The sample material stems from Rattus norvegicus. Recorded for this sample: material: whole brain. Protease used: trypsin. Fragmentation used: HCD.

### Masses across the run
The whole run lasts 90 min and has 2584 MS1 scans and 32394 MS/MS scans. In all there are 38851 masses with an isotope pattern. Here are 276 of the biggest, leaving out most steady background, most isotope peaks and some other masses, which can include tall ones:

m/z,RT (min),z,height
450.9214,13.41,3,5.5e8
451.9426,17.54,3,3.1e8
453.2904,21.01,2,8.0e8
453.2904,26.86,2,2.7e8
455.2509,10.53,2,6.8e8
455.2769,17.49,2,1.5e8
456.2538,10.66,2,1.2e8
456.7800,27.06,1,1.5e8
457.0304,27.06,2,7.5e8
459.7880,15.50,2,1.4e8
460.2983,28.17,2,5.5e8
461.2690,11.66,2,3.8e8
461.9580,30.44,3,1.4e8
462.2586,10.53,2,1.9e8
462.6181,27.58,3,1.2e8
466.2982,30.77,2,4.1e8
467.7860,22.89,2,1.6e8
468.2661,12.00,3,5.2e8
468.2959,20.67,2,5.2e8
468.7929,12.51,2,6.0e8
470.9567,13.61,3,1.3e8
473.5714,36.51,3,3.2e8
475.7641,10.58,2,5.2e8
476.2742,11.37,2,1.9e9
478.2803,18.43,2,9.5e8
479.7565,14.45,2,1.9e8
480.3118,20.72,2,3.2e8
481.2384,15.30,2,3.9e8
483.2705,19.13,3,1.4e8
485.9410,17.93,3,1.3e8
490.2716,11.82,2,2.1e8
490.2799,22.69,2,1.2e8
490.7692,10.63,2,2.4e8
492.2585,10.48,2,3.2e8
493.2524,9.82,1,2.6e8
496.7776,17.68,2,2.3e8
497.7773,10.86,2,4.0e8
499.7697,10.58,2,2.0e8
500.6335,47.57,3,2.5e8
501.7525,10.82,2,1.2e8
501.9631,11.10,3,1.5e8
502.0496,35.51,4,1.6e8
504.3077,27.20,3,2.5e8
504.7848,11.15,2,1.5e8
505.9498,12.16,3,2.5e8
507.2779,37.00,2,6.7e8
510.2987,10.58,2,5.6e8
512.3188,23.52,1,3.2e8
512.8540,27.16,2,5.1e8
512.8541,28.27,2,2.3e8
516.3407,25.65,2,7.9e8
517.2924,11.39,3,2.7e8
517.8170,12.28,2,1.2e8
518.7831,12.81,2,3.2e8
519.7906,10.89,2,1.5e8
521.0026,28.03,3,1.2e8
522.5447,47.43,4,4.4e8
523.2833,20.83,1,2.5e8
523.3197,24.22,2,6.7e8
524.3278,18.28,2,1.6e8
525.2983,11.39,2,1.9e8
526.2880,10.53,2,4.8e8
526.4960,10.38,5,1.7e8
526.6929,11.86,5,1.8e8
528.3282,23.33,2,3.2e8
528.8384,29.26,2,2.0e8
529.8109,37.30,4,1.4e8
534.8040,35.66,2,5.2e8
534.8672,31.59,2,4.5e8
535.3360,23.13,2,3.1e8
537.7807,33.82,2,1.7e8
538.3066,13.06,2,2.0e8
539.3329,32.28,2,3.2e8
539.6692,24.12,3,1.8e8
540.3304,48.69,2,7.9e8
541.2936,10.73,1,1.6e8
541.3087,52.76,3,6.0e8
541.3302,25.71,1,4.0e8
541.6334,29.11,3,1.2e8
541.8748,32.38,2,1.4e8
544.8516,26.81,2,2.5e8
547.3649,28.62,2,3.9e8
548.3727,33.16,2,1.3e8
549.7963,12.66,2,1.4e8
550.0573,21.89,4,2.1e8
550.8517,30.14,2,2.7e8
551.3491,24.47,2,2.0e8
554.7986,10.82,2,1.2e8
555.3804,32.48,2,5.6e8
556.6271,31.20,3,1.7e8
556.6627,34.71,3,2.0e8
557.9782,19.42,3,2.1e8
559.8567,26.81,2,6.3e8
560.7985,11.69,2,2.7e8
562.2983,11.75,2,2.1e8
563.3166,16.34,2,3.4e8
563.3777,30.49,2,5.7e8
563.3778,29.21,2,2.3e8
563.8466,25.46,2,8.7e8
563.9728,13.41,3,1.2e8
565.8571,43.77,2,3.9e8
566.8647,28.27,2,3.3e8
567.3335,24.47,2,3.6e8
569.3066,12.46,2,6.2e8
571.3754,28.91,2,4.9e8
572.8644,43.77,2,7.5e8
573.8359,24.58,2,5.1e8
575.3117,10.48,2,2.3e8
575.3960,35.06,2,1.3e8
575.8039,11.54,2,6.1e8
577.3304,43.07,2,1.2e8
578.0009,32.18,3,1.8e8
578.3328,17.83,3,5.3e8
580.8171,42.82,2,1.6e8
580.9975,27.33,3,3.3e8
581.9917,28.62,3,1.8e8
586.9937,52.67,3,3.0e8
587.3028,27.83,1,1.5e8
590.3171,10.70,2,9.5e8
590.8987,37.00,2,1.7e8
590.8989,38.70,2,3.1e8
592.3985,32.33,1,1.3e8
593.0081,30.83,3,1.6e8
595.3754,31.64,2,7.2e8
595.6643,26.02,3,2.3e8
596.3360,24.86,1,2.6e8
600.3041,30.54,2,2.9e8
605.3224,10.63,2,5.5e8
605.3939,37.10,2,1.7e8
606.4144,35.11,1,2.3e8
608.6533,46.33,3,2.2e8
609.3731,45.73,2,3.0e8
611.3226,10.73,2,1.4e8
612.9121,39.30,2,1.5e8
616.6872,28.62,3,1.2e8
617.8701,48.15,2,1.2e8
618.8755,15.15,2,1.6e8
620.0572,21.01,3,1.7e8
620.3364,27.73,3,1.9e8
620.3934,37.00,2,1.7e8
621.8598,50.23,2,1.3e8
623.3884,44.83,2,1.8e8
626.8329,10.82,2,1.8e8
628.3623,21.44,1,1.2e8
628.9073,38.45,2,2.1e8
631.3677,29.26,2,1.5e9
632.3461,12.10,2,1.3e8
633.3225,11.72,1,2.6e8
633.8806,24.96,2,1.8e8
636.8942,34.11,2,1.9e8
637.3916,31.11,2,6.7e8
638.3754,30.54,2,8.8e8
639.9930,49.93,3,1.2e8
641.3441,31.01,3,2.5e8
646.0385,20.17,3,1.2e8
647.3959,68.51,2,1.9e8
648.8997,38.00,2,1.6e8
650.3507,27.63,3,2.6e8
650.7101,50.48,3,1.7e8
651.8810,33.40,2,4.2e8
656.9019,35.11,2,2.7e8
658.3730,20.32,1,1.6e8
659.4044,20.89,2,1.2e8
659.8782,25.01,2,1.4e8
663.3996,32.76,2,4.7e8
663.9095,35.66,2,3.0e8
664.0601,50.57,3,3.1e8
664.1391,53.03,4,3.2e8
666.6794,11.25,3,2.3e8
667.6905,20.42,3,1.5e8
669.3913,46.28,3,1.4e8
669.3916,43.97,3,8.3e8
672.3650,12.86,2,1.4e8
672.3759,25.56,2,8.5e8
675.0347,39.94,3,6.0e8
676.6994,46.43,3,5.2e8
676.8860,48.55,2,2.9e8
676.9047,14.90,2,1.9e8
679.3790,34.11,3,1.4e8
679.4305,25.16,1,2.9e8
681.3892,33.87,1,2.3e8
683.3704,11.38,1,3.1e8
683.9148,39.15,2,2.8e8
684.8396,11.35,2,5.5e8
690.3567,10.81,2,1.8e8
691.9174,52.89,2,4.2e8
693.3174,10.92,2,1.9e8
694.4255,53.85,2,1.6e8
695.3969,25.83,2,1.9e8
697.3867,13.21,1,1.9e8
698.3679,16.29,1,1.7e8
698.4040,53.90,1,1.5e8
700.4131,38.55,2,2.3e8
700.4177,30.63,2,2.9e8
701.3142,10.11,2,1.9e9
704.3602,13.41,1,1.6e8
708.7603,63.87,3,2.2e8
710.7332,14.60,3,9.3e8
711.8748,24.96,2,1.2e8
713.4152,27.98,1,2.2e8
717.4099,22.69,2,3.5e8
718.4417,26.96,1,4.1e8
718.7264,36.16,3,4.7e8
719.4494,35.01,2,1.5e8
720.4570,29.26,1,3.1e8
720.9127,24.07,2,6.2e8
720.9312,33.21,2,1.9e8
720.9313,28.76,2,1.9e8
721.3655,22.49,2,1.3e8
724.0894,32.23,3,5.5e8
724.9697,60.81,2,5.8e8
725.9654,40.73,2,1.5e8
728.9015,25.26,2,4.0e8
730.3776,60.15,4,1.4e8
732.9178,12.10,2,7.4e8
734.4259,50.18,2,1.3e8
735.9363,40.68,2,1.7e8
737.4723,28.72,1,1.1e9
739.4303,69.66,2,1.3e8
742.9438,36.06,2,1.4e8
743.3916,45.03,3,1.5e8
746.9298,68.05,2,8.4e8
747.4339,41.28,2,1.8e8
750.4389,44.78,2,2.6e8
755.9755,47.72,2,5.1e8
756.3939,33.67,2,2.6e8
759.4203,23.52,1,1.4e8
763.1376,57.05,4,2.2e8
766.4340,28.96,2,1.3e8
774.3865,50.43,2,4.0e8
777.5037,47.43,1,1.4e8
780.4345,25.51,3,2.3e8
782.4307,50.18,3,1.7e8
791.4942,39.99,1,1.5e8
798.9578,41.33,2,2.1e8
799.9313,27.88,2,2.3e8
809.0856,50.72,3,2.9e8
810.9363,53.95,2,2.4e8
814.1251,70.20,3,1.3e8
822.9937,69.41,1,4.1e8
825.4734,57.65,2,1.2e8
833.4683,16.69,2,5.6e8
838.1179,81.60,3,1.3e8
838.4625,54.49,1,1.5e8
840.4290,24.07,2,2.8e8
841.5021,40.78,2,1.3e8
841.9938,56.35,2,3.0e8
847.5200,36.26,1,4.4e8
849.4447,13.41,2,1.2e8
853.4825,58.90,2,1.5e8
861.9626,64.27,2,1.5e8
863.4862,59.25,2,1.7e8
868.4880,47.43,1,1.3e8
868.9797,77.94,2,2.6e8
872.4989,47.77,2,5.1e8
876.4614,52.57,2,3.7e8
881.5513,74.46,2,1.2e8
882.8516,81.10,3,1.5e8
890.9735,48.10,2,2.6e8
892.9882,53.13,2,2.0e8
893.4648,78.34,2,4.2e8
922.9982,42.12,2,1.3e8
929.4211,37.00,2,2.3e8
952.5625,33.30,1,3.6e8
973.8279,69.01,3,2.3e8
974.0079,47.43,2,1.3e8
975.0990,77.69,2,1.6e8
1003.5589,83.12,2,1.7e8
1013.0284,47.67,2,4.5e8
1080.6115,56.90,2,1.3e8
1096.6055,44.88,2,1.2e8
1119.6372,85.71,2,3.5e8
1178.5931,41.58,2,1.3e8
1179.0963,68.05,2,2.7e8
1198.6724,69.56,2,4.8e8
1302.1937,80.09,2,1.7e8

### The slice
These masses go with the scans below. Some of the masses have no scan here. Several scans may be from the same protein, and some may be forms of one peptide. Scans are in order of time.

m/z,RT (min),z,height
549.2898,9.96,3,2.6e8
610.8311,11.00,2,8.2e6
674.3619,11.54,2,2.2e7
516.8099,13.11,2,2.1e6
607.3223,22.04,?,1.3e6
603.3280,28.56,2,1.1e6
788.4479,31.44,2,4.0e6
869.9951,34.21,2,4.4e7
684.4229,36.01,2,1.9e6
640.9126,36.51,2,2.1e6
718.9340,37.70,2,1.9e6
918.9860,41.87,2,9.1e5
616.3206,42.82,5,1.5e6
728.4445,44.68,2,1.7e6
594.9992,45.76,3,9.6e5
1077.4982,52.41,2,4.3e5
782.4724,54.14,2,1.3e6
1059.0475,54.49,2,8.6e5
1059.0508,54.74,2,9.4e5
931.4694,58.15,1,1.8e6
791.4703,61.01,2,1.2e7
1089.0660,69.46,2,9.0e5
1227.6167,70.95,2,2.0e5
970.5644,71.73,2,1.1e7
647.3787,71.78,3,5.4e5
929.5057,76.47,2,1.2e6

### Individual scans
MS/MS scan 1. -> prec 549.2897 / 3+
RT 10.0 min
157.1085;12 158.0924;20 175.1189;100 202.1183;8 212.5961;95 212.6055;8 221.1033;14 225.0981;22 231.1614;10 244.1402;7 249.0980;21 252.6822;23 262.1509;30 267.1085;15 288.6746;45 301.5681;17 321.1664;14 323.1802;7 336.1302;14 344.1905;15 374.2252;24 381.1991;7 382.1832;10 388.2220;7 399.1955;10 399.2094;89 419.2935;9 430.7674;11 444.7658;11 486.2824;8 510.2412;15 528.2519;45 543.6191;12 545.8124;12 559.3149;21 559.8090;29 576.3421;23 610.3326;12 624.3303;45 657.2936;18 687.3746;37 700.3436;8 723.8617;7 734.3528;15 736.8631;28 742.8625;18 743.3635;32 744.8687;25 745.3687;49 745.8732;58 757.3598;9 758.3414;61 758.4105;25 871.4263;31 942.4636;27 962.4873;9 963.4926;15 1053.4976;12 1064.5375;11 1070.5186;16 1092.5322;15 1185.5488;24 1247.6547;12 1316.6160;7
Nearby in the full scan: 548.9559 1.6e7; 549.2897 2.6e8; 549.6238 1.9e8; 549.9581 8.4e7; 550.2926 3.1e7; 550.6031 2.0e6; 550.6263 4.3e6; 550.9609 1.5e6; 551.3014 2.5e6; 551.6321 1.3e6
Peptide: (+304.21)-RDQALTEEHSR
Conf.: 0.99
Runners-up: -
Matched peaks:
157.1085,y1-H2O
158.0924,y1-NH3
175.1189,y1
225.0981,int(HS)
231.1614,b1++
244.1402,y2-H2O
249.0980,int(EH-H2O)
262.1509,y2
267.1085,int(EH)
288.6746,b2++
344.1905,b3-NH3++
381.1991,y3-H2O
382.1832,y3-NH3
388.2220,b4++
399.2094,y3
444.7658,b5++
486.2824,b6-H2O++
510.2412,y4-H2O
528.2519,y4
543.6191,p-NH3+++
559.3149,b2-NH3
559.8090,b7++
576.3421,b2
624.3303,b8++
657.2936,y5
687.3746,b3-NH3
758.3414,y6
758.4105,b4-NH3
871.4263,y7
942.4636,y8
1053.4976,y9-NH3
1070.5186,y9
1185.5488,y10
1247.6547,b8

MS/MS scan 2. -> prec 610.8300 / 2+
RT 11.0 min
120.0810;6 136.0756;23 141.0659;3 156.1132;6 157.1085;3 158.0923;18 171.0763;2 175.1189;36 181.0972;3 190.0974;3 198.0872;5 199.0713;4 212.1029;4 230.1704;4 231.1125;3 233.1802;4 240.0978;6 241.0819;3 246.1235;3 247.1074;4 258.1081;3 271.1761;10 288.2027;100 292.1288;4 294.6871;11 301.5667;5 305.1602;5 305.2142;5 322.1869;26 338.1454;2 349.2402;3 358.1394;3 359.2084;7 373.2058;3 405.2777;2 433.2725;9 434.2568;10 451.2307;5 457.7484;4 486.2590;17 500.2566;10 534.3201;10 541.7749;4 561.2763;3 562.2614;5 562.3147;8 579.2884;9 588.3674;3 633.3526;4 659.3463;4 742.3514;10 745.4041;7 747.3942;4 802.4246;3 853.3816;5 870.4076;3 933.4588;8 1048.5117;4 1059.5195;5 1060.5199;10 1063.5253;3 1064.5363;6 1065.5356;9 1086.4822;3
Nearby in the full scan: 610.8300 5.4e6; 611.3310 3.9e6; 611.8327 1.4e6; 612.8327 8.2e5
Peptide: (+304.21)-QEANADLR
Conf.: 0.98
Runners-up: -
Matched peaks:
157.1085,y1-H2O
158.0923,y1-NH3
175.1189,y1
271.1761,y2-NH3
288.2027,y2
305.2142,tag ion
405.2777,a1
433.2725,b1
534.3201,a2
562.3147,b2
633.3526,b3
659.3463,y6
747.3942,b4
933.4588,b6

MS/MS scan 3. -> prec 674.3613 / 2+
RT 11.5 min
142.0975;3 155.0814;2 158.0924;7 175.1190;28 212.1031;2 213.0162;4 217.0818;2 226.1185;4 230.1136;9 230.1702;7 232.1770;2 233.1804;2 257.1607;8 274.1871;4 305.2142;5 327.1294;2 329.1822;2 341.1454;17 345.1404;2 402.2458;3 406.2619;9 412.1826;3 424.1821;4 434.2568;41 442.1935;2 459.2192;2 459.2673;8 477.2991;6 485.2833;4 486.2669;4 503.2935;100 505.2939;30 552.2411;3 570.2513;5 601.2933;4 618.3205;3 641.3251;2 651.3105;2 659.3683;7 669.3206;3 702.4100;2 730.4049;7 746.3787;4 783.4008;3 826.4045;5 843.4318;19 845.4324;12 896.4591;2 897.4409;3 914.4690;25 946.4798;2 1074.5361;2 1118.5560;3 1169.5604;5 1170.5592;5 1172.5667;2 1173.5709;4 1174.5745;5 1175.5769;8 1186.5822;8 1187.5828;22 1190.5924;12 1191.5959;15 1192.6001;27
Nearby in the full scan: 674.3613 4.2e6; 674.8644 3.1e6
Peptide: (+304.21)-EAPGADTQVR
Conf.: 0.99
Runners-up: -
Matched peaks:
155.0814,int(PG)
158.0924,y1-NH3
175.1190,y1
212.1031,int(TQ-H2O)
217.0818,int(DT)
226.1185,int(APG)
230.1136,int(TQ)
257.1607,y2-NH3
274.1871,y2
305.2142,tag ion
327.1294,int(DTQ-H2O)
329.1822,int(TQV)
341.1454,int(PGAD)
345.1404,int(DTQ)
402.2458,y3
406.2619,a1
434.2568,b1
442.1935,int(PGADT)
477.2991,a2
485.2833,y4-H2O
486.2669,y4-NH3
503.2935,y4
505.2939,b2
570.2513,int(PGADTQ)
601.2933,y5-NH3
618.3205,y5
659.3683,b4
702.4100,a5
730.4049,b5
746.3787,y7
826.4045,y8-NH3
843.4318,y8
845.4324,b6
896.4591,y9-H2O
897.4409,y9-NH3
914.4690,y9
946.4798,b7
1074.5361,b8

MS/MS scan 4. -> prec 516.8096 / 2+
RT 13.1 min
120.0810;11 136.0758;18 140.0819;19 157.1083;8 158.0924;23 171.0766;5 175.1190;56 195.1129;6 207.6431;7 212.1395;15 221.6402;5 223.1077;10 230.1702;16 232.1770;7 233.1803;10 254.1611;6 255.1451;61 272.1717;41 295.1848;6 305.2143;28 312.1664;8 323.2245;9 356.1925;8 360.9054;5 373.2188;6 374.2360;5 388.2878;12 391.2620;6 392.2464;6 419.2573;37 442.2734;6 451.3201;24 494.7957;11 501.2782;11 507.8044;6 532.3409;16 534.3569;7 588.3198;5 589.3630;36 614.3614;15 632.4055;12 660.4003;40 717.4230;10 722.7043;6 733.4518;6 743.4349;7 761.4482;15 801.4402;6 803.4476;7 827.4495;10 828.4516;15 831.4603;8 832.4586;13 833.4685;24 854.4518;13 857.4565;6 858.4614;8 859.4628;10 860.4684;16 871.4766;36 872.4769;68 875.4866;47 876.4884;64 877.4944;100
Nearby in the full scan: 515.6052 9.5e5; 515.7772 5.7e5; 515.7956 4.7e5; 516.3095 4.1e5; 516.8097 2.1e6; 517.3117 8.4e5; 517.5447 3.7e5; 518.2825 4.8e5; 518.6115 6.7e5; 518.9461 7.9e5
Peptide: (+304.21)-NLGATPR
Conf.: 0.99
Runners-up: -
Matched peaks:
157.1083,y1-H2O
158.0924,y1-NH3
175.1190,y1
254.1611,y2-H2O
255.1451,y2-NH3
272.1717,y2
305.2143,tag ion
356.1925,y3-NH3
373.2188,y3
391.2620,a1
419.2573,b1
501.2782,y5
507.8044,p-H2O++
532.3409,b2
589.3630,b3
614.3614,y6
632.4055,a4
660.4003,b4
733.4518,a5
743.4349,b5-H2O
761.4482,b5

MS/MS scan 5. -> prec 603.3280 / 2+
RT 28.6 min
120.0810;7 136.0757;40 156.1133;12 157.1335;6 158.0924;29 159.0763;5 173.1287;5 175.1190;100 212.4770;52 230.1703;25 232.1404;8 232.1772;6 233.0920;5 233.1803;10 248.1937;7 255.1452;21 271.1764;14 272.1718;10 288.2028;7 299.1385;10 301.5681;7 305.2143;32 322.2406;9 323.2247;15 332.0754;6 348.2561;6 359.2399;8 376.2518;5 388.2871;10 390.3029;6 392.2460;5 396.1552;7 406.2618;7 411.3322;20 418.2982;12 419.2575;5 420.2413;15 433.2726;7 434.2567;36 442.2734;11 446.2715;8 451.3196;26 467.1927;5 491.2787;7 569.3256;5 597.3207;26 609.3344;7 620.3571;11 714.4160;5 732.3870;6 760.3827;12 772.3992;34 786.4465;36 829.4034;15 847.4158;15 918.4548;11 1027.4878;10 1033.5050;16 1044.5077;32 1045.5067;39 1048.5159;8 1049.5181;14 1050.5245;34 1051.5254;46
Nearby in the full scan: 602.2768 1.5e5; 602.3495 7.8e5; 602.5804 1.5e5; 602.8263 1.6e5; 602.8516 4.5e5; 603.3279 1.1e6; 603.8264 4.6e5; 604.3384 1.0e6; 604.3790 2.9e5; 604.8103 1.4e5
Peptide: (+304.21)-EYYSALR
Conf.: 0.99
Runners-up: -
Matched peaks:
136.0757,imm. Y
158.0924,y1-NH3
175.1190,y1
271.1764,y2-NH3
288.2028,y2
305.2143,tag ion
359.2399,y3
406.2618,a1
434.2567,b1
446.2715,y4
569.3256,a2
597.3207,b2
609.3344,y5
732.3870,a3
760.3827,b3
772.3992,y6
829.4034,b4-H2O
847.4158,b4
918.4548,b5

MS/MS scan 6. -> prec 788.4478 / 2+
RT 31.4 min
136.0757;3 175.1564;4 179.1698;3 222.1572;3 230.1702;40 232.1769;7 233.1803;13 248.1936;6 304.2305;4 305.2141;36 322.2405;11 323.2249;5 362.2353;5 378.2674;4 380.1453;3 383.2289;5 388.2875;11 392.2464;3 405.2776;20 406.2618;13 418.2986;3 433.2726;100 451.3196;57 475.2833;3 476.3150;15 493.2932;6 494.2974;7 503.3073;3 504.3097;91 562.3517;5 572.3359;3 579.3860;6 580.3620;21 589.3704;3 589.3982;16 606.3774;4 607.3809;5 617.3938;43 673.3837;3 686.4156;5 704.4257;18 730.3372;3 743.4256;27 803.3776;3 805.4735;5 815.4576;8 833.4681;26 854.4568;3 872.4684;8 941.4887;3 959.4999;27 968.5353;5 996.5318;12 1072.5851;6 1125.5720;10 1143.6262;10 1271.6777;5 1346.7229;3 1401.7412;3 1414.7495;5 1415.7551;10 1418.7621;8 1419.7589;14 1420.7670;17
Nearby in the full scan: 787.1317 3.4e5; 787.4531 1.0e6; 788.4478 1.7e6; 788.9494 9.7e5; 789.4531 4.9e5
Peptide: (+304.21)-QAISEYEK(+304.21)
Conf.: 0.99
Runners-up: -
Matched peaks:
136.0757,imm. Y
305.2141,tag ion
380.1453,int(SEY)
405.2776,a1
433.2726,b1
451.3196,y1
476.3150,a2
504.3097,b2
562.3517,y2-H2O
580.3620,y2
589.3982,a3
617.3938,b3
686.4156,b4-H2O
704.4257,b4
743.4256,y3
805.4735,a5
815.4576,b5-H2O
833.4681,b5
854.4568,y4-H2O
872.4684,y4
941.4887,y5-H2O
959.4999,y5
968.5353,a6
996.5318,b6
1072.5851,y6
1125.5720,b7
1143.6262,y7

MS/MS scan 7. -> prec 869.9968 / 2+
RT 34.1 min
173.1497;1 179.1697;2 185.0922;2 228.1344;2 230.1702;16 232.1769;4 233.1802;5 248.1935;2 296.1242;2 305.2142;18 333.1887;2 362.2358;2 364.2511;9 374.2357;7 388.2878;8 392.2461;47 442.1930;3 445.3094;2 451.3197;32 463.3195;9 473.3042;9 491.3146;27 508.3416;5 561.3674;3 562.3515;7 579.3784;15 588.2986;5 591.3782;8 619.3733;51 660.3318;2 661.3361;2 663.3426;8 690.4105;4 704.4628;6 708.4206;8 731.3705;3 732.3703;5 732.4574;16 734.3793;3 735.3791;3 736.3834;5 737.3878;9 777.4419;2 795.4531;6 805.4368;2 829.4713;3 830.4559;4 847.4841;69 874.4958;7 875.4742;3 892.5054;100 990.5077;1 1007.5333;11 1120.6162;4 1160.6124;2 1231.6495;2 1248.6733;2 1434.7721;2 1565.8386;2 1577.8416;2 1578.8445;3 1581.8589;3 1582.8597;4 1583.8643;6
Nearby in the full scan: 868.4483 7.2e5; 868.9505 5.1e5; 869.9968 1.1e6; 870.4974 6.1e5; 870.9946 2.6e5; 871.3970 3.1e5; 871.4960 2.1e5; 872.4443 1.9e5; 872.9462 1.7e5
Peptide: (+304.21)-SVQIDPSEQK(+304.21)
Conf.: 0.99
Runners-up: -
Matched peaks:
185.0922,int(PS)
228.1344,int(VQ)
305.2142,tag ion
364.2511,a1
392.2461,b1
442.1930,int(PSEQ)
451.3197,y1
463.3195,a2
473.3042,b2-H2O
491.3146,b2
561.3674,y2-H2O
562.3515,y2-NH3
579.3784,y2
591.3782,a3
619.3733,b3
690.4105,y3-H2O
704.4628,a4
708.4206,y3
732.4574,b4
777.4419,y4-H2O
795.4531,y4
829.4713,b5-H2O
830.4559,b5-NH3
847.4841,b5
874.4958,y5-H2O
875.4742,y5-NH3
892.5054,y5
990.5077,y6-NH3
1007.5333,y6
1120.6162,y7
1160.6124,b8
1231.6495,y8-NH3
1248.6733,y8

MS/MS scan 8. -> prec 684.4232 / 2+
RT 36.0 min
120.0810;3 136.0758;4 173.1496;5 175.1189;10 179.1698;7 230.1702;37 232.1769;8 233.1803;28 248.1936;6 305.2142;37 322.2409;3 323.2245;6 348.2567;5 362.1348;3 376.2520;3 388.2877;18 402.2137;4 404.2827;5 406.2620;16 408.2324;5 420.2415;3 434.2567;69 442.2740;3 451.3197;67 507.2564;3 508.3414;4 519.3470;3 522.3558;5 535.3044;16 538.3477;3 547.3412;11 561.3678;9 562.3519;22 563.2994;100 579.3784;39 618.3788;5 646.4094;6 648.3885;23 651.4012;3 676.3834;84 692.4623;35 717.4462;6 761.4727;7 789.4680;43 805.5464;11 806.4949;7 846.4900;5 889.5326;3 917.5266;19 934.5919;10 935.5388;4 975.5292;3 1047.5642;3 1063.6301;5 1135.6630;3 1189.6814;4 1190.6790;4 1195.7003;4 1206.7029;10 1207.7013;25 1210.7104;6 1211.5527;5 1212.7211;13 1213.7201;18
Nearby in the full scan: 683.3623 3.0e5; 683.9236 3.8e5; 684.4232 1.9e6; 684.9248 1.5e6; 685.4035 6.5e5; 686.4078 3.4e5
Peptide: (+304.21)-ELVAEAK(+304.21)
Conf.: 0.95
Runners-up: -
Matched peaks:
305.2142,tag ion
406.2620,a1
434.2567,b1
451.3197,y1
519.3470,a2
522.3558,y2
547.3412,b2
646.4094,b3
651.4012,y3
717.4462,b4
846.4900,b5
889.5326,a6
917.5266,b6
934.5919,y6

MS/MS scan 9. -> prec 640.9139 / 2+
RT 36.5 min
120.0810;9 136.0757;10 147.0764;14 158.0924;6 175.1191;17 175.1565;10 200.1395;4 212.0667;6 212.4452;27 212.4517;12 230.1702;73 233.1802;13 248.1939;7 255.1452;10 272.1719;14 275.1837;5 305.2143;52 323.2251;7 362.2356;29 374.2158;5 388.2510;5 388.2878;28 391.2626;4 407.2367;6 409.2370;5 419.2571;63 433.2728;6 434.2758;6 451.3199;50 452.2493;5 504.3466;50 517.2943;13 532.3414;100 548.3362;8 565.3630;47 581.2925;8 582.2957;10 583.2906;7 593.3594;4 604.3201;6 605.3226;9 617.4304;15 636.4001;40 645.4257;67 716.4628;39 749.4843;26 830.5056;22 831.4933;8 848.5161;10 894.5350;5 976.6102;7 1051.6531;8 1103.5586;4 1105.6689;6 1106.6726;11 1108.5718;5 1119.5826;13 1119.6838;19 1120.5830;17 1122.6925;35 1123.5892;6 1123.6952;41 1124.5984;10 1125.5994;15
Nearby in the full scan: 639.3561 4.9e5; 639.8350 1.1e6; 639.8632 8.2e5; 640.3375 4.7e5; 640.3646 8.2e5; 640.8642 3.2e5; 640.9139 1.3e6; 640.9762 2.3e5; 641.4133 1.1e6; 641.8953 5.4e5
Peptide: (+304.21)-GGILANK(+304.21)
Conf.: 0.99
Runners-up: -
Matched peaks:
305.2143,tag ion
362.2356,b1
391.2626,a2
419.2571,b2
451.3199,y1
504.3466,a3
532.3414,b3
548.3362,y2-NH3
565.3630,y2
617.4304,a4
636.4001,y3
645.4257,b4
716.4628,b5
749.4843,y4
830.5056,b6

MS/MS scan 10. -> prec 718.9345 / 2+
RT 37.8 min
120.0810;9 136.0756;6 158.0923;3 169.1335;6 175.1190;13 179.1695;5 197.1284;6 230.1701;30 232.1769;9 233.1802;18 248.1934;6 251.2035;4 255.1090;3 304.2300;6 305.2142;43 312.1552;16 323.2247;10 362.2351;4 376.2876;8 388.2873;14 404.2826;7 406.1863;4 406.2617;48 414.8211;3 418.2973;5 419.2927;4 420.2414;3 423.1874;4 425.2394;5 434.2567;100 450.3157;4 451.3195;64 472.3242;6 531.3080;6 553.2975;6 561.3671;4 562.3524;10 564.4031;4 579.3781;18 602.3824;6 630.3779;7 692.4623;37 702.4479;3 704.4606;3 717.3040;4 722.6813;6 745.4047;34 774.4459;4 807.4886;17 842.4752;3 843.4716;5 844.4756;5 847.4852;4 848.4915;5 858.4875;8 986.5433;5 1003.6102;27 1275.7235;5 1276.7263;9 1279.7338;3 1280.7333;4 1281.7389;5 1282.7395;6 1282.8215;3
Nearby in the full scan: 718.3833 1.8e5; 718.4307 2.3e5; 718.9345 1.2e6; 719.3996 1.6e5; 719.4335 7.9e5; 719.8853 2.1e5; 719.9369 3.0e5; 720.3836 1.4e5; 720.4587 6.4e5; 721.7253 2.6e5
Peptide: (+304.21)-EPVDLQK(+304.21)
Conf.: 0.99
Runners-up: -
Matched peaks:
169.1335,int(PV-CO)
197.1284,int(PV)
305.2142,tag ion
312.1552,int(PVD)
406.2617,a1
425.2394,int(PVDL)
434.2567,b1
451.3195,y1
531.3080,b2
553.2975,int(PVDLQ)
561.3671,y2-H2O
562.3524,y2-NH3
579.3781,y2
602.3824,a3
630.3779,b3
692.4623,y3
745.4047,b4
807.4886,y4
858.4875,b5
986.5433,b6
1003.6102,y6

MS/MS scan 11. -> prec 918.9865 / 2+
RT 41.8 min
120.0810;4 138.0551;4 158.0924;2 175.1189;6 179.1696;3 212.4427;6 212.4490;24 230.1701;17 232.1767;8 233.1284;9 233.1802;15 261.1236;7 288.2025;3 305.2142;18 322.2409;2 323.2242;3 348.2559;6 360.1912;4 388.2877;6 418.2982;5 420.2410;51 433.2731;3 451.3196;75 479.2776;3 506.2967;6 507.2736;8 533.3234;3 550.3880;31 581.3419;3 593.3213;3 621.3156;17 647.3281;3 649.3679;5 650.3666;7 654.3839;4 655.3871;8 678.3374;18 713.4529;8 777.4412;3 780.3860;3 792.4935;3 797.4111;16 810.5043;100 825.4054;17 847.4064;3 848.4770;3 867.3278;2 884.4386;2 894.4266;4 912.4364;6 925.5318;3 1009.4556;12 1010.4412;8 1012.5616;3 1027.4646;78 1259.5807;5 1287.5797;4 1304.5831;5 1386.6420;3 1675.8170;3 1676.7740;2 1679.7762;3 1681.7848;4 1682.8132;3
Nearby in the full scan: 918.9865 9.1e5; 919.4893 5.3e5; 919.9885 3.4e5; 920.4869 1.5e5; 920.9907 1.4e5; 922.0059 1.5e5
Peptide: (+304.21)-DSNGFSDPYVK(+304.21)
Conf.: 0.99
Runners-up: -
Matched peaks:
120.0810,imm. F
233.1284,int(PY-CO)
261.1236,int(PY)
305.2142,tag ion
360.1912,int(PYV)
420.2410,b1
451.3196,y1
479.2776,a2
507.2736,b2
550.3880,y2
593.3213,a3
621.3156,b3
678.3374,b4
713.4529,y3
792.4935,y4-H2O
797.4111,a5
810.5043,y4
825.4054,b5
884.4386,a6
894.4266,b6-H2O
912.4364,b6
925.5318,y5
1009.4556,b7-H2O
1010.4412,b7-NH3
1012.5616,y6
1027.4646,b7
1259.5807,a9
1287.5797,b9
1386.6420,b10

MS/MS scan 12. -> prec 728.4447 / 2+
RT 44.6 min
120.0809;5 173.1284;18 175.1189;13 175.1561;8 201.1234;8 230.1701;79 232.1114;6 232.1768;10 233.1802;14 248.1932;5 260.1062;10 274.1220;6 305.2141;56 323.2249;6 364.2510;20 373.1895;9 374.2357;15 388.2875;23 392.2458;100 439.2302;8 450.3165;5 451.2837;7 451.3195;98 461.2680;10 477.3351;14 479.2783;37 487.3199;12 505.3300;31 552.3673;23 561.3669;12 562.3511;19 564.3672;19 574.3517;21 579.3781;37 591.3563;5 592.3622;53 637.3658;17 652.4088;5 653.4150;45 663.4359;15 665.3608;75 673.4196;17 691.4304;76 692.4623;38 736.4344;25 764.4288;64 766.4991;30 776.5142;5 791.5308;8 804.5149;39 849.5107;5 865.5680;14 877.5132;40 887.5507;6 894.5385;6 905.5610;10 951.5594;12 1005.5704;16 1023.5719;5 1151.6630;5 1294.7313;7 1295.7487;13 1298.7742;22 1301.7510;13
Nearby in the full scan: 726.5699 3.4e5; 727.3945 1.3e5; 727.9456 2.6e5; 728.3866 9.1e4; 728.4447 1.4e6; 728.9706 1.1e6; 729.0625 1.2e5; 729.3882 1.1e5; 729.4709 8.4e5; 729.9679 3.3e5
Peptide: (+304.21)-SIC(+57.02)VIQK(+304.21)
Conf.: 0.99
Runners-up: -
Matched peaks:
232.1114,int(C(+57.02)V-CO)
260.1062,int(C(+57.02)V)
274.1220,int(IC(+57.02))
305.2141,tag ion
364.2510,a1
373.1895,int(IC(+57.02)V)
392.2458,b1
451.3195,y1
477.3351,a2
487.3199,b2-H2O
505.3300,b2
561.3669,y2-H2O
562.3511,y2-NH3
579.3781,y2
637.3658,a3
665.3608,b3
692.4623,y3
736.4344,a4
764.4288,b4
791.5308,y4
877.5132,b5
951.5594,y5
1005.5704,b6

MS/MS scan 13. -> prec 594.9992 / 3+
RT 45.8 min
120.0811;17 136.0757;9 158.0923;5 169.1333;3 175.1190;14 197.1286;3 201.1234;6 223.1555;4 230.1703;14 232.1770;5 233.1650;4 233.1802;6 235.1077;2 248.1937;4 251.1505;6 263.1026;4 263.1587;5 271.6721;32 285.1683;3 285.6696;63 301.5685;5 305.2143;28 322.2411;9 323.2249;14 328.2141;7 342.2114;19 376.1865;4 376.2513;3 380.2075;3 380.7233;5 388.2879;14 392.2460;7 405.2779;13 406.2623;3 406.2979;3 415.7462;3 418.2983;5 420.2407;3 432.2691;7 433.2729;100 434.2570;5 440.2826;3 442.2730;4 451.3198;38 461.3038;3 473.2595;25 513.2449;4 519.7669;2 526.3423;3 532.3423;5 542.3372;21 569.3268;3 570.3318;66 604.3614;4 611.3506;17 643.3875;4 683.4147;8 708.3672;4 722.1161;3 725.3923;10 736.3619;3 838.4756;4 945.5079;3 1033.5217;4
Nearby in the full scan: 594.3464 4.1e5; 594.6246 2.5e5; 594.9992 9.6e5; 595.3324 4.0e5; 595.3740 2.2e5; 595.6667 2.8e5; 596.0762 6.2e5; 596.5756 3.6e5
Peptide: (+304.21)-QHLFDLNC(+57.02)K(+304.21)
Conf.: 0.99
Runners-up: -
Matched peaks:
120.0811,imm. F
223.1555,int(HL-CO)
235.1077,int(FD-CO)
251.1505,int(HL)
263.1026,int(FD)
285.6696,b2++
305.2143,tag ion
342.2114,b3++
376.1865,int(LFD)
405.2779,a1
415.7462,b4++
433.2729,b1
451.3198,y1
473.2595,b5++
513.2449,int(HLFD)
542.3372,a2
570.3318,b2
611.3506,y2
683.4147,b3
708.3672,y3-NH3
725.3923,y3
838.4756,y4
945.5079,b5

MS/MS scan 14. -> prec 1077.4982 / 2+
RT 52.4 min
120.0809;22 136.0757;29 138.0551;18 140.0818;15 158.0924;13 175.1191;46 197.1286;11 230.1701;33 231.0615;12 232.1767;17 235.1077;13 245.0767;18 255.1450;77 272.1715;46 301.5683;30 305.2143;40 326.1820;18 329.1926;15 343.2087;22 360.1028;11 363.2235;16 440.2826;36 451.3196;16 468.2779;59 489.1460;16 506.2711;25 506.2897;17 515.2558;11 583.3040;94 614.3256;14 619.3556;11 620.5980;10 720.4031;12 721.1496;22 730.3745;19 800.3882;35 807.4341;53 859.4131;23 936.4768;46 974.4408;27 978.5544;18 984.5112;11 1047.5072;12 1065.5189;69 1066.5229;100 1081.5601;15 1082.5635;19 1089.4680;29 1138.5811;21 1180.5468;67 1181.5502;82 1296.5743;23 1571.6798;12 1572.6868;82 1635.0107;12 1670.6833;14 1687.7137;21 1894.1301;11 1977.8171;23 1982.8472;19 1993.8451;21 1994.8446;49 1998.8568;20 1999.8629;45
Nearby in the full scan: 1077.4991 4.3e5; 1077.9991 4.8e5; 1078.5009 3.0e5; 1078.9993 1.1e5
Peptide: (+304.21)-YDFEDDEESTIYAPR
Conf.: 0.99
Runners-up: -
Matched peaks:
120.0809,imm. F
136.0757,imm. Y
158.0924,y1-NH3
175.1191,y1
231.0615,int(DD)
235.1077,int(YA)
245.0767,int(ED)
255.1450,y2-NH3
272.1715,y2
305.2143,tag ion
326.1820,y3-NH3
343.2087,y3
360.1028,int(EDD)
440.2826,a1
468.2779,b1
489.1460,int(EDDE)
506.2711,y4
583.3040,b2
619.3556,y5
720.4031,y6
730.3745,b3
807.4341,y7
859.4131,b4
936.4768,y8
974.4408,b5
1047.5072,y9-H2O
1065.5189,y9
1089.4680,b6
1180.5468,y10
1181.5502,y10 M+1
1571.6798,y13

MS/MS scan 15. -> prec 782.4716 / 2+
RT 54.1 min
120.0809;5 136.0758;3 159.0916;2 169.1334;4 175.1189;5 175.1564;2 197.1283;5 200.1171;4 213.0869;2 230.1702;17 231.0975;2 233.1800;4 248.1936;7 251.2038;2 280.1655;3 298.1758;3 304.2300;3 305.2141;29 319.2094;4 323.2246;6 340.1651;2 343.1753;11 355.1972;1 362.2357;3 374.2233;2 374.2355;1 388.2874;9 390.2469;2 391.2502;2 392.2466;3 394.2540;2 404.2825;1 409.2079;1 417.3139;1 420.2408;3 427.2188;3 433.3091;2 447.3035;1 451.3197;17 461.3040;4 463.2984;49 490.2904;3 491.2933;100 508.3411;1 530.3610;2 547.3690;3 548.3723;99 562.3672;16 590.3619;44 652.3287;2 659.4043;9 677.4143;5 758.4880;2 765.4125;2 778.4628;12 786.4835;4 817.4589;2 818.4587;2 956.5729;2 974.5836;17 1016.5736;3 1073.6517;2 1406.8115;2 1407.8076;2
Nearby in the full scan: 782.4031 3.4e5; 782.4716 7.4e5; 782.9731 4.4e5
Peptide: (+304.21)-WVPVTEPK(+304.21)
Conf.: 0.99
Runners-up: -
Matched peaks:
159.0916,imm. W
169.1334,int(VP-CO)
197.1283,int(VP)
213.0869,int(TE-H2O)
231.0975,int(TE)
280.1655,int(PVT-H2O)
298.1758,int(PVT)
305.2141,tag ion
427.2188,int(PVTE)
433.3091,y1-H2O
451.3197,y1
463.2984,a1
491.2933,b1
530.3610,y2-H2O
548.3723,y2
562.3672,a2
590.3619,b2
659.4043,y3-H2O
677.4143,y3
758.4880,a4
778.4628,y4
786.4835,b4
956.5729,y6-H2O
974.5836,y6
1016.5736,b6
1073.6517,y7

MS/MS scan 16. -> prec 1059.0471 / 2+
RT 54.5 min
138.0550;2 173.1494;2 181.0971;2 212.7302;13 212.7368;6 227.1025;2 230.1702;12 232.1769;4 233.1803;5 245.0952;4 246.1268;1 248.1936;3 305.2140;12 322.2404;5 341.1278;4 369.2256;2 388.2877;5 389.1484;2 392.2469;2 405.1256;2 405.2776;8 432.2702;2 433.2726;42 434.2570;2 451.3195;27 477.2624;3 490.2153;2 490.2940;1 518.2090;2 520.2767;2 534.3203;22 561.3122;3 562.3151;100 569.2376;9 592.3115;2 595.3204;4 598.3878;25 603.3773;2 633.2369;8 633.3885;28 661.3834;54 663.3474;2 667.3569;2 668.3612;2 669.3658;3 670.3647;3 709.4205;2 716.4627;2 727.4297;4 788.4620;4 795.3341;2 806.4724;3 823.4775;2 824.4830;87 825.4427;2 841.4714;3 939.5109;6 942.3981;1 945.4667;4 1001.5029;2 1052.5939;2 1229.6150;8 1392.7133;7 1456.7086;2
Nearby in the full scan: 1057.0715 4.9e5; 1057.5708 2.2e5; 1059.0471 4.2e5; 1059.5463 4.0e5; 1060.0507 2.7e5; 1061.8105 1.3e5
Peptide: (+304.21)-QEVPM(+15.99)C(+57.02)IDPEFK(+304.21)
Conf.: 0.99
Runners-up: -
Matched peaks:
227.1025,int(PE)
245.0952,int(PM(+15.99))
305.2140,tag ion
389.1484,int(C(+57.02)ID)
405.1256,int(PM(+15.99)C(+57.02))
405.2776,a1
433.2726,b1
451.3195,y1
518.2090,int(PM(+15.99)C(+57.02)I)
534.3203,a2
562.3151,b2
598.3878,y2
633.2369,int(PM(+15.99)C(+57.02)ID)
633.3885,a3
661.3834,b3
709.4205,y3-H2O
727.4297,y3
806.4724,y4-H2O
824.4830,y4
841.4714,b5-CH4SO
939.5109,y5
1001.5029,b6-CH4SO
1052.5939,y6
1229.6150,b8-CH4SO
1392.7133,y9-CH4SO
1456.7086,y9

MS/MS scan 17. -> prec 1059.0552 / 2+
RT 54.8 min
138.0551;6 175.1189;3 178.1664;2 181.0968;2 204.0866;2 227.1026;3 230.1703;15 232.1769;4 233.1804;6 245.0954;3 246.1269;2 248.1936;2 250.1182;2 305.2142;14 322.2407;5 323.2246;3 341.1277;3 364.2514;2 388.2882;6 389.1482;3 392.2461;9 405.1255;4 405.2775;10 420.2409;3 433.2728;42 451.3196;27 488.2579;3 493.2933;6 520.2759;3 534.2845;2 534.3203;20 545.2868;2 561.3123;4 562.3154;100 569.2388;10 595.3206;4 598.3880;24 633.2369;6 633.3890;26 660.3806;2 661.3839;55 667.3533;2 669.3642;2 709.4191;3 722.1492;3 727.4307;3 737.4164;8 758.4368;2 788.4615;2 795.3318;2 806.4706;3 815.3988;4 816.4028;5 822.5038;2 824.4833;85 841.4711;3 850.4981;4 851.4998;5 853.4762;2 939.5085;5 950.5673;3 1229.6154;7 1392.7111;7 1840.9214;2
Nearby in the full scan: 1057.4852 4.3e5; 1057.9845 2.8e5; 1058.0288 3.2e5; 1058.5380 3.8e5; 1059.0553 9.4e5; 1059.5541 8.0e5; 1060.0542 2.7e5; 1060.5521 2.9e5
The same precursor as scan 16 and at about the same time. Recurring here: that scan's b1, b2, b3, y1, y2, y3, y4 and y5.
Peptide: (+304.21)-QEVPM(+15.99)C(+57.02)IDPEFK(+304.21)
Conf.: 0.90
Runners-up: -
Matched peaks:
227.1026,int(PE)
245.0954,int(PM(+15.99))
305.2142,tag ion
389.1482,int(C(+57.02)ID)
405.1255,int(PM(+15.99)C(+57.02))
405.2775,a1
433.2728,b1
451.3196,y1
534.3203,a2
545.2868,b2-NH3
562.3154,b2
598.3880,y2
633.2369,int(PM(+15.99)C(+57.02)ID)
633.3890,a3
661.3839,b3
709.4191,y3-H2O
727.4307,y3
758.4368,b4
806.4706,y4-H2O
824.4833,y4
841.4711,b5-CH4SO
939.5085,y5
1229.6154,b8-CH4SO
1392.7111,y9-CH4SO

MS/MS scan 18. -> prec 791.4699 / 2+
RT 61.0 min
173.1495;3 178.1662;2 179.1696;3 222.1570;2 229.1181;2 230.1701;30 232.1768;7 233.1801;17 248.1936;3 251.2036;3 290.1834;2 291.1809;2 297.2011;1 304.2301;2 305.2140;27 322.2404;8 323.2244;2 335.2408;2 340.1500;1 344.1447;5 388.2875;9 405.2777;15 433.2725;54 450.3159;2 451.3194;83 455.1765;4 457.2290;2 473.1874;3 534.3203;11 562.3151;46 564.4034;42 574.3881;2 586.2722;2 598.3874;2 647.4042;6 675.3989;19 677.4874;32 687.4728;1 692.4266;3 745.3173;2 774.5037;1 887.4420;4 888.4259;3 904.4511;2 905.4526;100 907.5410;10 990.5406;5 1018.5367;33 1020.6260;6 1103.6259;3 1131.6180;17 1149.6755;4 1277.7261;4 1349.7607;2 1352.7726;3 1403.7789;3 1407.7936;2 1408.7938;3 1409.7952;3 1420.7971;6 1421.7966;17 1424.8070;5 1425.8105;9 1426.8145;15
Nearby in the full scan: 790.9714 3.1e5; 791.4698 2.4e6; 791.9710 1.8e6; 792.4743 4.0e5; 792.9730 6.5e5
Peptide: (+304.21)-QELDDILK(+304.21)
Conf.: 0.99
Runners-up: -
Matched peaks:
229.1181,int(LD)
305.2140,tag ion
344.1447,int(LDD)
405.2777,a1
433.2725,b1
451.3194,y1
457.2290,int(LDDI)
473.1874,int(ELDD)
534.3203,a2
562.3151,b2
564.4034,y2
647.4042,a3
675.3989,b3
677.4874,y3
774.5037,y4-H2O
887.4420,b5-H2O
888.4259,b5-NH3
905.4526,b5
907.5410,y5
990.5406,a6
1018.5367,b6
1020.6260,y6
1103.6259,a7
1131.6180,b7
1149.6755,y7

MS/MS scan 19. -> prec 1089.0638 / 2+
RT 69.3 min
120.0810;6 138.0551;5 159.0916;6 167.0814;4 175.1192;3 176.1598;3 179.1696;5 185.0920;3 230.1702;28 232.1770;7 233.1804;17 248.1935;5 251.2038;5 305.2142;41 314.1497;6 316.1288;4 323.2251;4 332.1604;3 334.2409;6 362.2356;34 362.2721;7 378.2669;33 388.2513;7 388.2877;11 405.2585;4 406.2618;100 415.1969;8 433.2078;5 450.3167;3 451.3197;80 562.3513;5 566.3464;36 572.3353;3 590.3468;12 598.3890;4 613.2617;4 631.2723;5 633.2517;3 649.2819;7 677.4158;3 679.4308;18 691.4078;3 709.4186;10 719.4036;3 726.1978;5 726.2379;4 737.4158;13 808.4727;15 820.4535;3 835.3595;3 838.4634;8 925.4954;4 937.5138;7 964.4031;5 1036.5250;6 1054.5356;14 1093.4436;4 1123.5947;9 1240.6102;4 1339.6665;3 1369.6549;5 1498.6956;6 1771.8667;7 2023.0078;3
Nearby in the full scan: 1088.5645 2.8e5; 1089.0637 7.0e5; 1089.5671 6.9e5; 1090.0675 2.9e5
Peptide: (+304.21)-TPSFTSEWEEIDK(+304.21)
Conf.: 0.99
Runners-up: -
Matched peaks:
120.0810,imm. F
159.0916,imm. W
167.0814,int(PS-H2O)
185.0920,int(PS)
305.2142,tag ion
314.1497,int(PSF-H2O)
316.1288,int(EW)
332.1604,int(PSF)
378.2669,a1
406.2618,b1
433.2078,int(PSFT)
451.3197,y1
562.3513,a3
566.3464,y2
572.3353,b3-H2O
590.3468,b3
649.2819,int(PSFTSE)
679.4308,y3
709.4186,a4
719.4036,b4-H2O
737.4158,b4
808.4727,y4
820.4535,b5-H2O
838.4634,b5
925.4954,b6
937.5138,y5
1036.5250,b7-H2O
1054.5356,b7
1123.5947,y6
1240.6102,b8
1339.6665,y8
1369.6549,b9
1498.6956,b10
1771.8667,y12

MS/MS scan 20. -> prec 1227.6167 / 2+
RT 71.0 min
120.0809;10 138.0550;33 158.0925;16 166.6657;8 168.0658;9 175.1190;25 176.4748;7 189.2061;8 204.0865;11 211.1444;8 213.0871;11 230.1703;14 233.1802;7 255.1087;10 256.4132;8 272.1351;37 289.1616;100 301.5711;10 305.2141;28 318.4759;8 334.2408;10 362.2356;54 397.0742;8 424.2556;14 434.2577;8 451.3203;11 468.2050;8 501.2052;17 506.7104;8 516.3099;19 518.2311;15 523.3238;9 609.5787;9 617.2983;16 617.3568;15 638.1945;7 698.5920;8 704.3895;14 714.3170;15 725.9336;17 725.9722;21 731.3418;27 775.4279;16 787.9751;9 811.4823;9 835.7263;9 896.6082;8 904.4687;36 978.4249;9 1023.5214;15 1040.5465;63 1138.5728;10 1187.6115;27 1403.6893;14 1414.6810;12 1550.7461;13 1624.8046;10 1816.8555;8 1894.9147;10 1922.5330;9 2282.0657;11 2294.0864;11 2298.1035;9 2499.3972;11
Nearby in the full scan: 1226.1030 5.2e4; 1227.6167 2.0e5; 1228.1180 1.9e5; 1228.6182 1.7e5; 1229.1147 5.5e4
Peptide: (+304.21)-GPGTSAEFSEFPLVNVNDNR
Conf.: 0.99
Runners-up: -
Matched peaks:
120.0809,imm. F
158.0925,y1-NH3
175.1190,y1
211.1444,int(PL)
272.1351,y2-NH3
289.1616,y2
305.2141,tag ion
334.2408,a1
362.2356,b1
424.2556,int(PLVN)
501.2052,y4-NH3
516.3099,b3
518.2311,y4
523.3238,int(PLVNV)
617.2983,y5
617.3568,b4
704.3895,b5
714.3170,y6-NH3
731.3418,y6
775.4279,b6
904.4687,b7
1023.5214,y9-NH3
1040.5465,y9
1138.5728,b9
1187.6115,y10
1403.6893,y12
1414.6810,b11
1550.7461,y13
1624.8046,b13

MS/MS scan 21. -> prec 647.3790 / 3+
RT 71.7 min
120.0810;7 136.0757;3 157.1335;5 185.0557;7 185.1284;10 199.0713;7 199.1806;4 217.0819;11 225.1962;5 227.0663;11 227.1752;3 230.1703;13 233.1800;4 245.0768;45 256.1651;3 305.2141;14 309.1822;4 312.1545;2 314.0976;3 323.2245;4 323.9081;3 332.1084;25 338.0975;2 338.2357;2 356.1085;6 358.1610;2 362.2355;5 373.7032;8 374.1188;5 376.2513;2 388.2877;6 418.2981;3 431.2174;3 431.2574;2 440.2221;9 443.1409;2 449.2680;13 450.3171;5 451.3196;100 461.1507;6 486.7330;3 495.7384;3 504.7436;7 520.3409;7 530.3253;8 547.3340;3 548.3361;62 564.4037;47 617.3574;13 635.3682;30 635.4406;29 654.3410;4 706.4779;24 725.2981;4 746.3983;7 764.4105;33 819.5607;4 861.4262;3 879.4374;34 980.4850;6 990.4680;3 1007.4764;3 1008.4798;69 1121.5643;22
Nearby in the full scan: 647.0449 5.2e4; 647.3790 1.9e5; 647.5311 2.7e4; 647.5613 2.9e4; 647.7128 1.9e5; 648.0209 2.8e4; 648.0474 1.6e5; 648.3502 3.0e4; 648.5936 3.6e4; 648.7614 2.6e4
Peptide: (+304.21)-GSVSEDELIAAIK(+304.21)
Conf.: 0.99
Runners-up: -
Matched peaks:
157.1335,int(IA-CO)
185.1284,int(IA)
199.0713,int(SE-H2O)
199.1806,int(LI-CO)
217.0819,int(SE)
227.0663,int(ED-H2O)
227.1752,int(LI)
245.0768,int(ED)
256.1651,int(IAA)
305.2141,tag ion
314.0976,int(SED-H2O)
332.1084,int(SED)
356.1085,int(EDE-H2O)
358.1610,int(DEL)
362.2355,b1
374.1188,int(EDE)
431.2574,b2-H2O
449.2680,b2
451.3196,y1
461.1507,int(SEDE)
520.3409,a3
530.3253,b3-H2O
548.3361,b3
564.4037,y2
617.3574,b4-H2O
635.3682,b4
635.4406,y3
706.4779,y4
746.3983,b5-H2O
764.4105,b5
819.5607,y5
861.4262,b6-H2O
879.4374,b6
980.4850,a7
990.4680,b7-H2O
1008.4798,b7
1121.5643,b8

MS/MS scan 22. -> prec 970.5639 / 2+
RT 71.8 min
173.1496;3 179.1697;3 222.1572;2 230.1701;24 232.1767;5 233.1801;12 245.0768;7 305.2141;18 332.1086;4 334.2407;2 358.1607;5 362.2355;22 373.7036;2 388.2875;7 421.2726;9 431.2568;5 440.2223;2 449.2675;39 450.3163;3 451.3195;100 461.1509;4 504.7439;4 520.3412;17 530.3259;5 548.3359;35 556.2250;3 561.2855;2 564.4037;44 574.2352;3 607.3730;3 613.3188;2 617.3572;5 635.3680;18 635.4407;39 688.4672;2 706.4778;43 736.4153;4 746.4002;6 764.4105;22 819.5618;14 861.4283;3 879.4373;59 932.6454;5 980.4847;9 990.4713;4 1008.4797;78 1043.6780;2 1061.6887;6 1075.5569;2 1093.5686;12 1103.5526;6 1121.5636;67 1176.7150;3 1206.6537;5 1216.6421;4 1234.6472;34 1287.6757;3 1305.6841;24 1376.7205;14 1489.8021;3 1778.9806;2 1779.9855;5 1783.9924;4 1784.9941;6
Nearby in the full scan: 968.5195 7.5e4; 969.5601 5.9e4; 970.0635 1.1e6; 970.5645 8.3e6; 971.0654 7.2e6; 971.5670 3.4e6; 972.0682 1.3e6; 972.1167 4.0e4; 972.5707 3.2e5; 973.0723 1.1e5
The same neutral mass as scan 21, in a different charge state and at about the same time. Recurring here: that scan's b6, b7, b8, y1, y2, y3, y4 and y5.
Peptide: (+304.21)-GSVSEDELIAAIK(+304.21)
Conf.: 0.99
Runners-up: -
Matched peaks:
245.0768,int(ED)
305.2141,tag ion
332.1086,int(SED)
334.2407,a1
358.1607,int(DEL)
362.2355,b1
421.2726,a2
431.2568,b2-H2O
449.2675,b2
451.3195,y1
461.1509,int(SEDE)
520.3412,a3
530.3259,b3-H2O
548.3359,b3
564.4037,y2
607.3730,a4
617.3572,b4-H2O
635.3680,b4
635.4407,y3
688.4672,y4-H2O
706.4778,y4
736.4153,a5
746.4002,b5-H2O
764.4105,b5
819.5618,y5
861.4283,b6-H2O
879.4373,b6
932.6454,y6
980.4847,a7
990.4713,b7-H2O
1008.4797,b7
1043.6780,y7-H2O
1061.6887,y7
1093.5686,a8
1103.5526,b8-H2O
1121.5636,b8
1176.7150,y8
1206.6537,a9
1216.6421,b9-H2O
1234.6472,b9
1287.6757,b10-H2O
1305.6841,b10
1376.7205,b11
1489.8021,b12

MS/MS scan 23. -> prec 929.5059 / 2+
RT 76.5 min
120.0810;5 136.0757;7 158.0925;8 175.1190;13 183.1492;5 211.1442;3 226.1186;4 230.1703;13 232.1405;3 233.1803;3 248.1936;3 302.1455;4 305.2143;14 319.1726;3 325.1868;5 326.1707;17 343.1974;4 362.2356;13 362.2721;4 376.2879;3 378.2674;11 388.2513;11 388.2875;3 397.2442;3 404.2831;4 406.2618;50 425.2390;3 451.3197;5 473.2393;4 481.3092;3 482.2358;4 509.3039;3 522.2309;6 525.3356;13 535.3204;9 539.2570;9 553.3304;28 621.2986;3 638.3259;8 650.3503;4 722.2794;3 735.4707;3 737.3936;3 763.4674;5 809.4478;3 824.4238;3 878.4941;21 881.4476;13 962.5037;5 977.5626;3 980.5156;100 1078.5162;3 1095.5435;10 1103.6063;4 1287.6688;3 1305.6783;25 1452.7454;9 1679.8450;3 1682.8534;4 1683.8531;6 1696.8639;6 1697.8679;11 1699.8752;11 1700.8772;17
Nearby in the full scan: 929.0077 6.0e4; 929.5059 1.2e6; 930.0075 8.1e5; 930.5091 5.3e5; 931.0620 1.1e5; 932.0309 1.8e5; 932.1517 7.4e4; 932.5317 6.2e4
Peptide: (+304.21)-TFPLDVGSVVGYSGR
Conf.: 0.99
Runners-up: -
Matched peaks:
120.0810,imm. F
136.0757,imm. Y
158.0925,y1-NH3
175.1190,y1
183.1492,int(PL-CO)
211.1442,int(PL)
232.1405,y2
302.1455,y3-NH3
305.2143,tag ion
319.1726,y3
326.1707,int(PLD)
343.1974,int(VGSV)
378.2674,a1
406.2618,b1
425.2390,int(PLDV)
473.2393,int(FPLD)
482.2358,y4
522.2309,y5-NH3
525.3356,a2
535.3204,b2-H2O
539.2570,y5
553.3304,b2
621.2986,y6-NH3
638.3259,y6
735.4707,a4
737.3936,y7
763.4674,b4
824.4238,y8
878.4941,b5
881.4476,y9
962.5037,y10-H2O
977.5626,b6
980.5156,y10
1078.5162,y11-NH3
1095.5435,y11
1103.6063,b8-H2O
1287.6688,y13-H2O
1305.6783,y13
1452.7454,y14

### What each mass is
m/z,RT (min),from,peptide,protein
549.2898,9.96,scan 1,(+304.21)-RDQALTEEHSR,Actn1
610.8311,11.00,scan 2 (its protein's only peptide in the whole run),(+304.21)-QEANADLR,Nectin2 (rests on one peptide)
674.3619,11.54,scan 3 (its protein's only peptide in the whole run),(+304.21)-EAPGADTQVR,Cacna1b (rests on one peptide)
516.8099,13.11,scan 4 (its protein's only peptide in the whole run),(+304.21)-NLGATPR,Man2a2 (rests on one peptide)
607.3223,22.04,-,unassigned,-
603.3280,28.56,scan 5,(+304.21)-EYYSALR,Fam120b
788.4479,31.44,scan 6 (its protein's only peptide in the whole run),(+304.21)-QAISEYEK(+304.21),Map9 (rests on one peptide)
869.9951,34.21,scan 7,(+304.21)-SVQIDPSEQK(+304.21),Anks1b
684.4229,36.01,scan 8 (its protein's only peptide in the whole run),(+304.21)-ELVAEAK(+304.21),Stk10 (rests on one peptide)
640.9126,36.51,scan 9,(+304.21)-GGILANK(+304.21),Prep
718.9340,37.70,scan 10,(+304.21)-EPVDLQK(+304.21),Znf148
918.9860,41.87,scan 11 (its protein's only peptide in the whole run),(+304.21)-DSNGFSDPYVK(+304.21),Syt3 (rests on one peptide)
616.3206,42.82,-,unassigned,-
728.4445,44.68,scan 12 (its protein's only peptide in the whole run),(+304.21)-SIC(+57.02)VIQK(+304.21),Msto1 (rests on one peptide)
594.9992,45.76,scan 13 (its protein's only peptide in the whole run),(+304.21)-QHLFDLNC(+57.02)K(+304.21),Phf3 (rests on one peptide)
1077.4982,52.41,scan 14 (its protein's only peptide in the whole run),(+304.21)-YDFEDDEESTIYAPR,Fbxo38 (rests on one peptide)
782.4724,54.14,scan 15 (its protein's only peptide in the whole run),(+304.21)-WVPVTEPK(+304.21),Bcl7a (rests on one peptide)
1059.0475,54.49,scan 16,(+304.21)-QEVPM(+15.99)C(+57.02)IDPEFK(+304.21),Fam120b
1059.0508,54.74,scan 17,(+304.21)-QEVPM(+15.99)C(+57.02)IDPEFK(+304.21),Fam120b
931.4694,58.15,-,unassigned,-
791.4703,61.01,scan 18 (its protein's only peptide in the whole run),(+304.21)-QELDDILK(+304.21),Chd5 (rests on one peptide)
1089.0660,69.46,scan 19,(+304.21)-TPSFTSEWEEIDK(+304.21),Anks1b
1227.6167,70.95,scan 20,(+304.21)-GPGTSAEFSEFPLVNVNDNR,Znf148
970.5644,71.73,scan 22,(+304.21)-GSVSEDELIAAIK(+304.21),Rtn1
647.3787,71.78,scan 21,(+304.21)-GSVSEDELIAAIK(+304.21),Rtn1
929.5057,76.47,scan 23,(+304.21)-TFPLDVGSVVGYSGR,Prep

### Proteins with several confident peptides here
- Scans 5, 16 and 17: 2 peptides of Constitutive coactivator of peroxisome proliferator-activated receptor gamma (Fam120b, A0A0G2K8J8). These scans cover residues 66-72 and 336-347 of its 789 residues.
- Scans 7 and 19: 2 peptides of Ankyrin repeat and sterile alpha motif domain-containing protein 1B (Anks1b, P0C6S7). These scans cover residues 773-785 and 1223-1232 of its 1260 residues.
- Scans 9 and 23: 2 peptides of Prolyl endopeptidase (Prep, O70196). These scans cover residues 374-388 and 517-523 of its 710 residues.
- Scans 10 and 20: 2 peptides of Zinc finger protein 148 (Znf148, Q62806). These scans cover residues 136-142 and 759-778 of its 794 residues.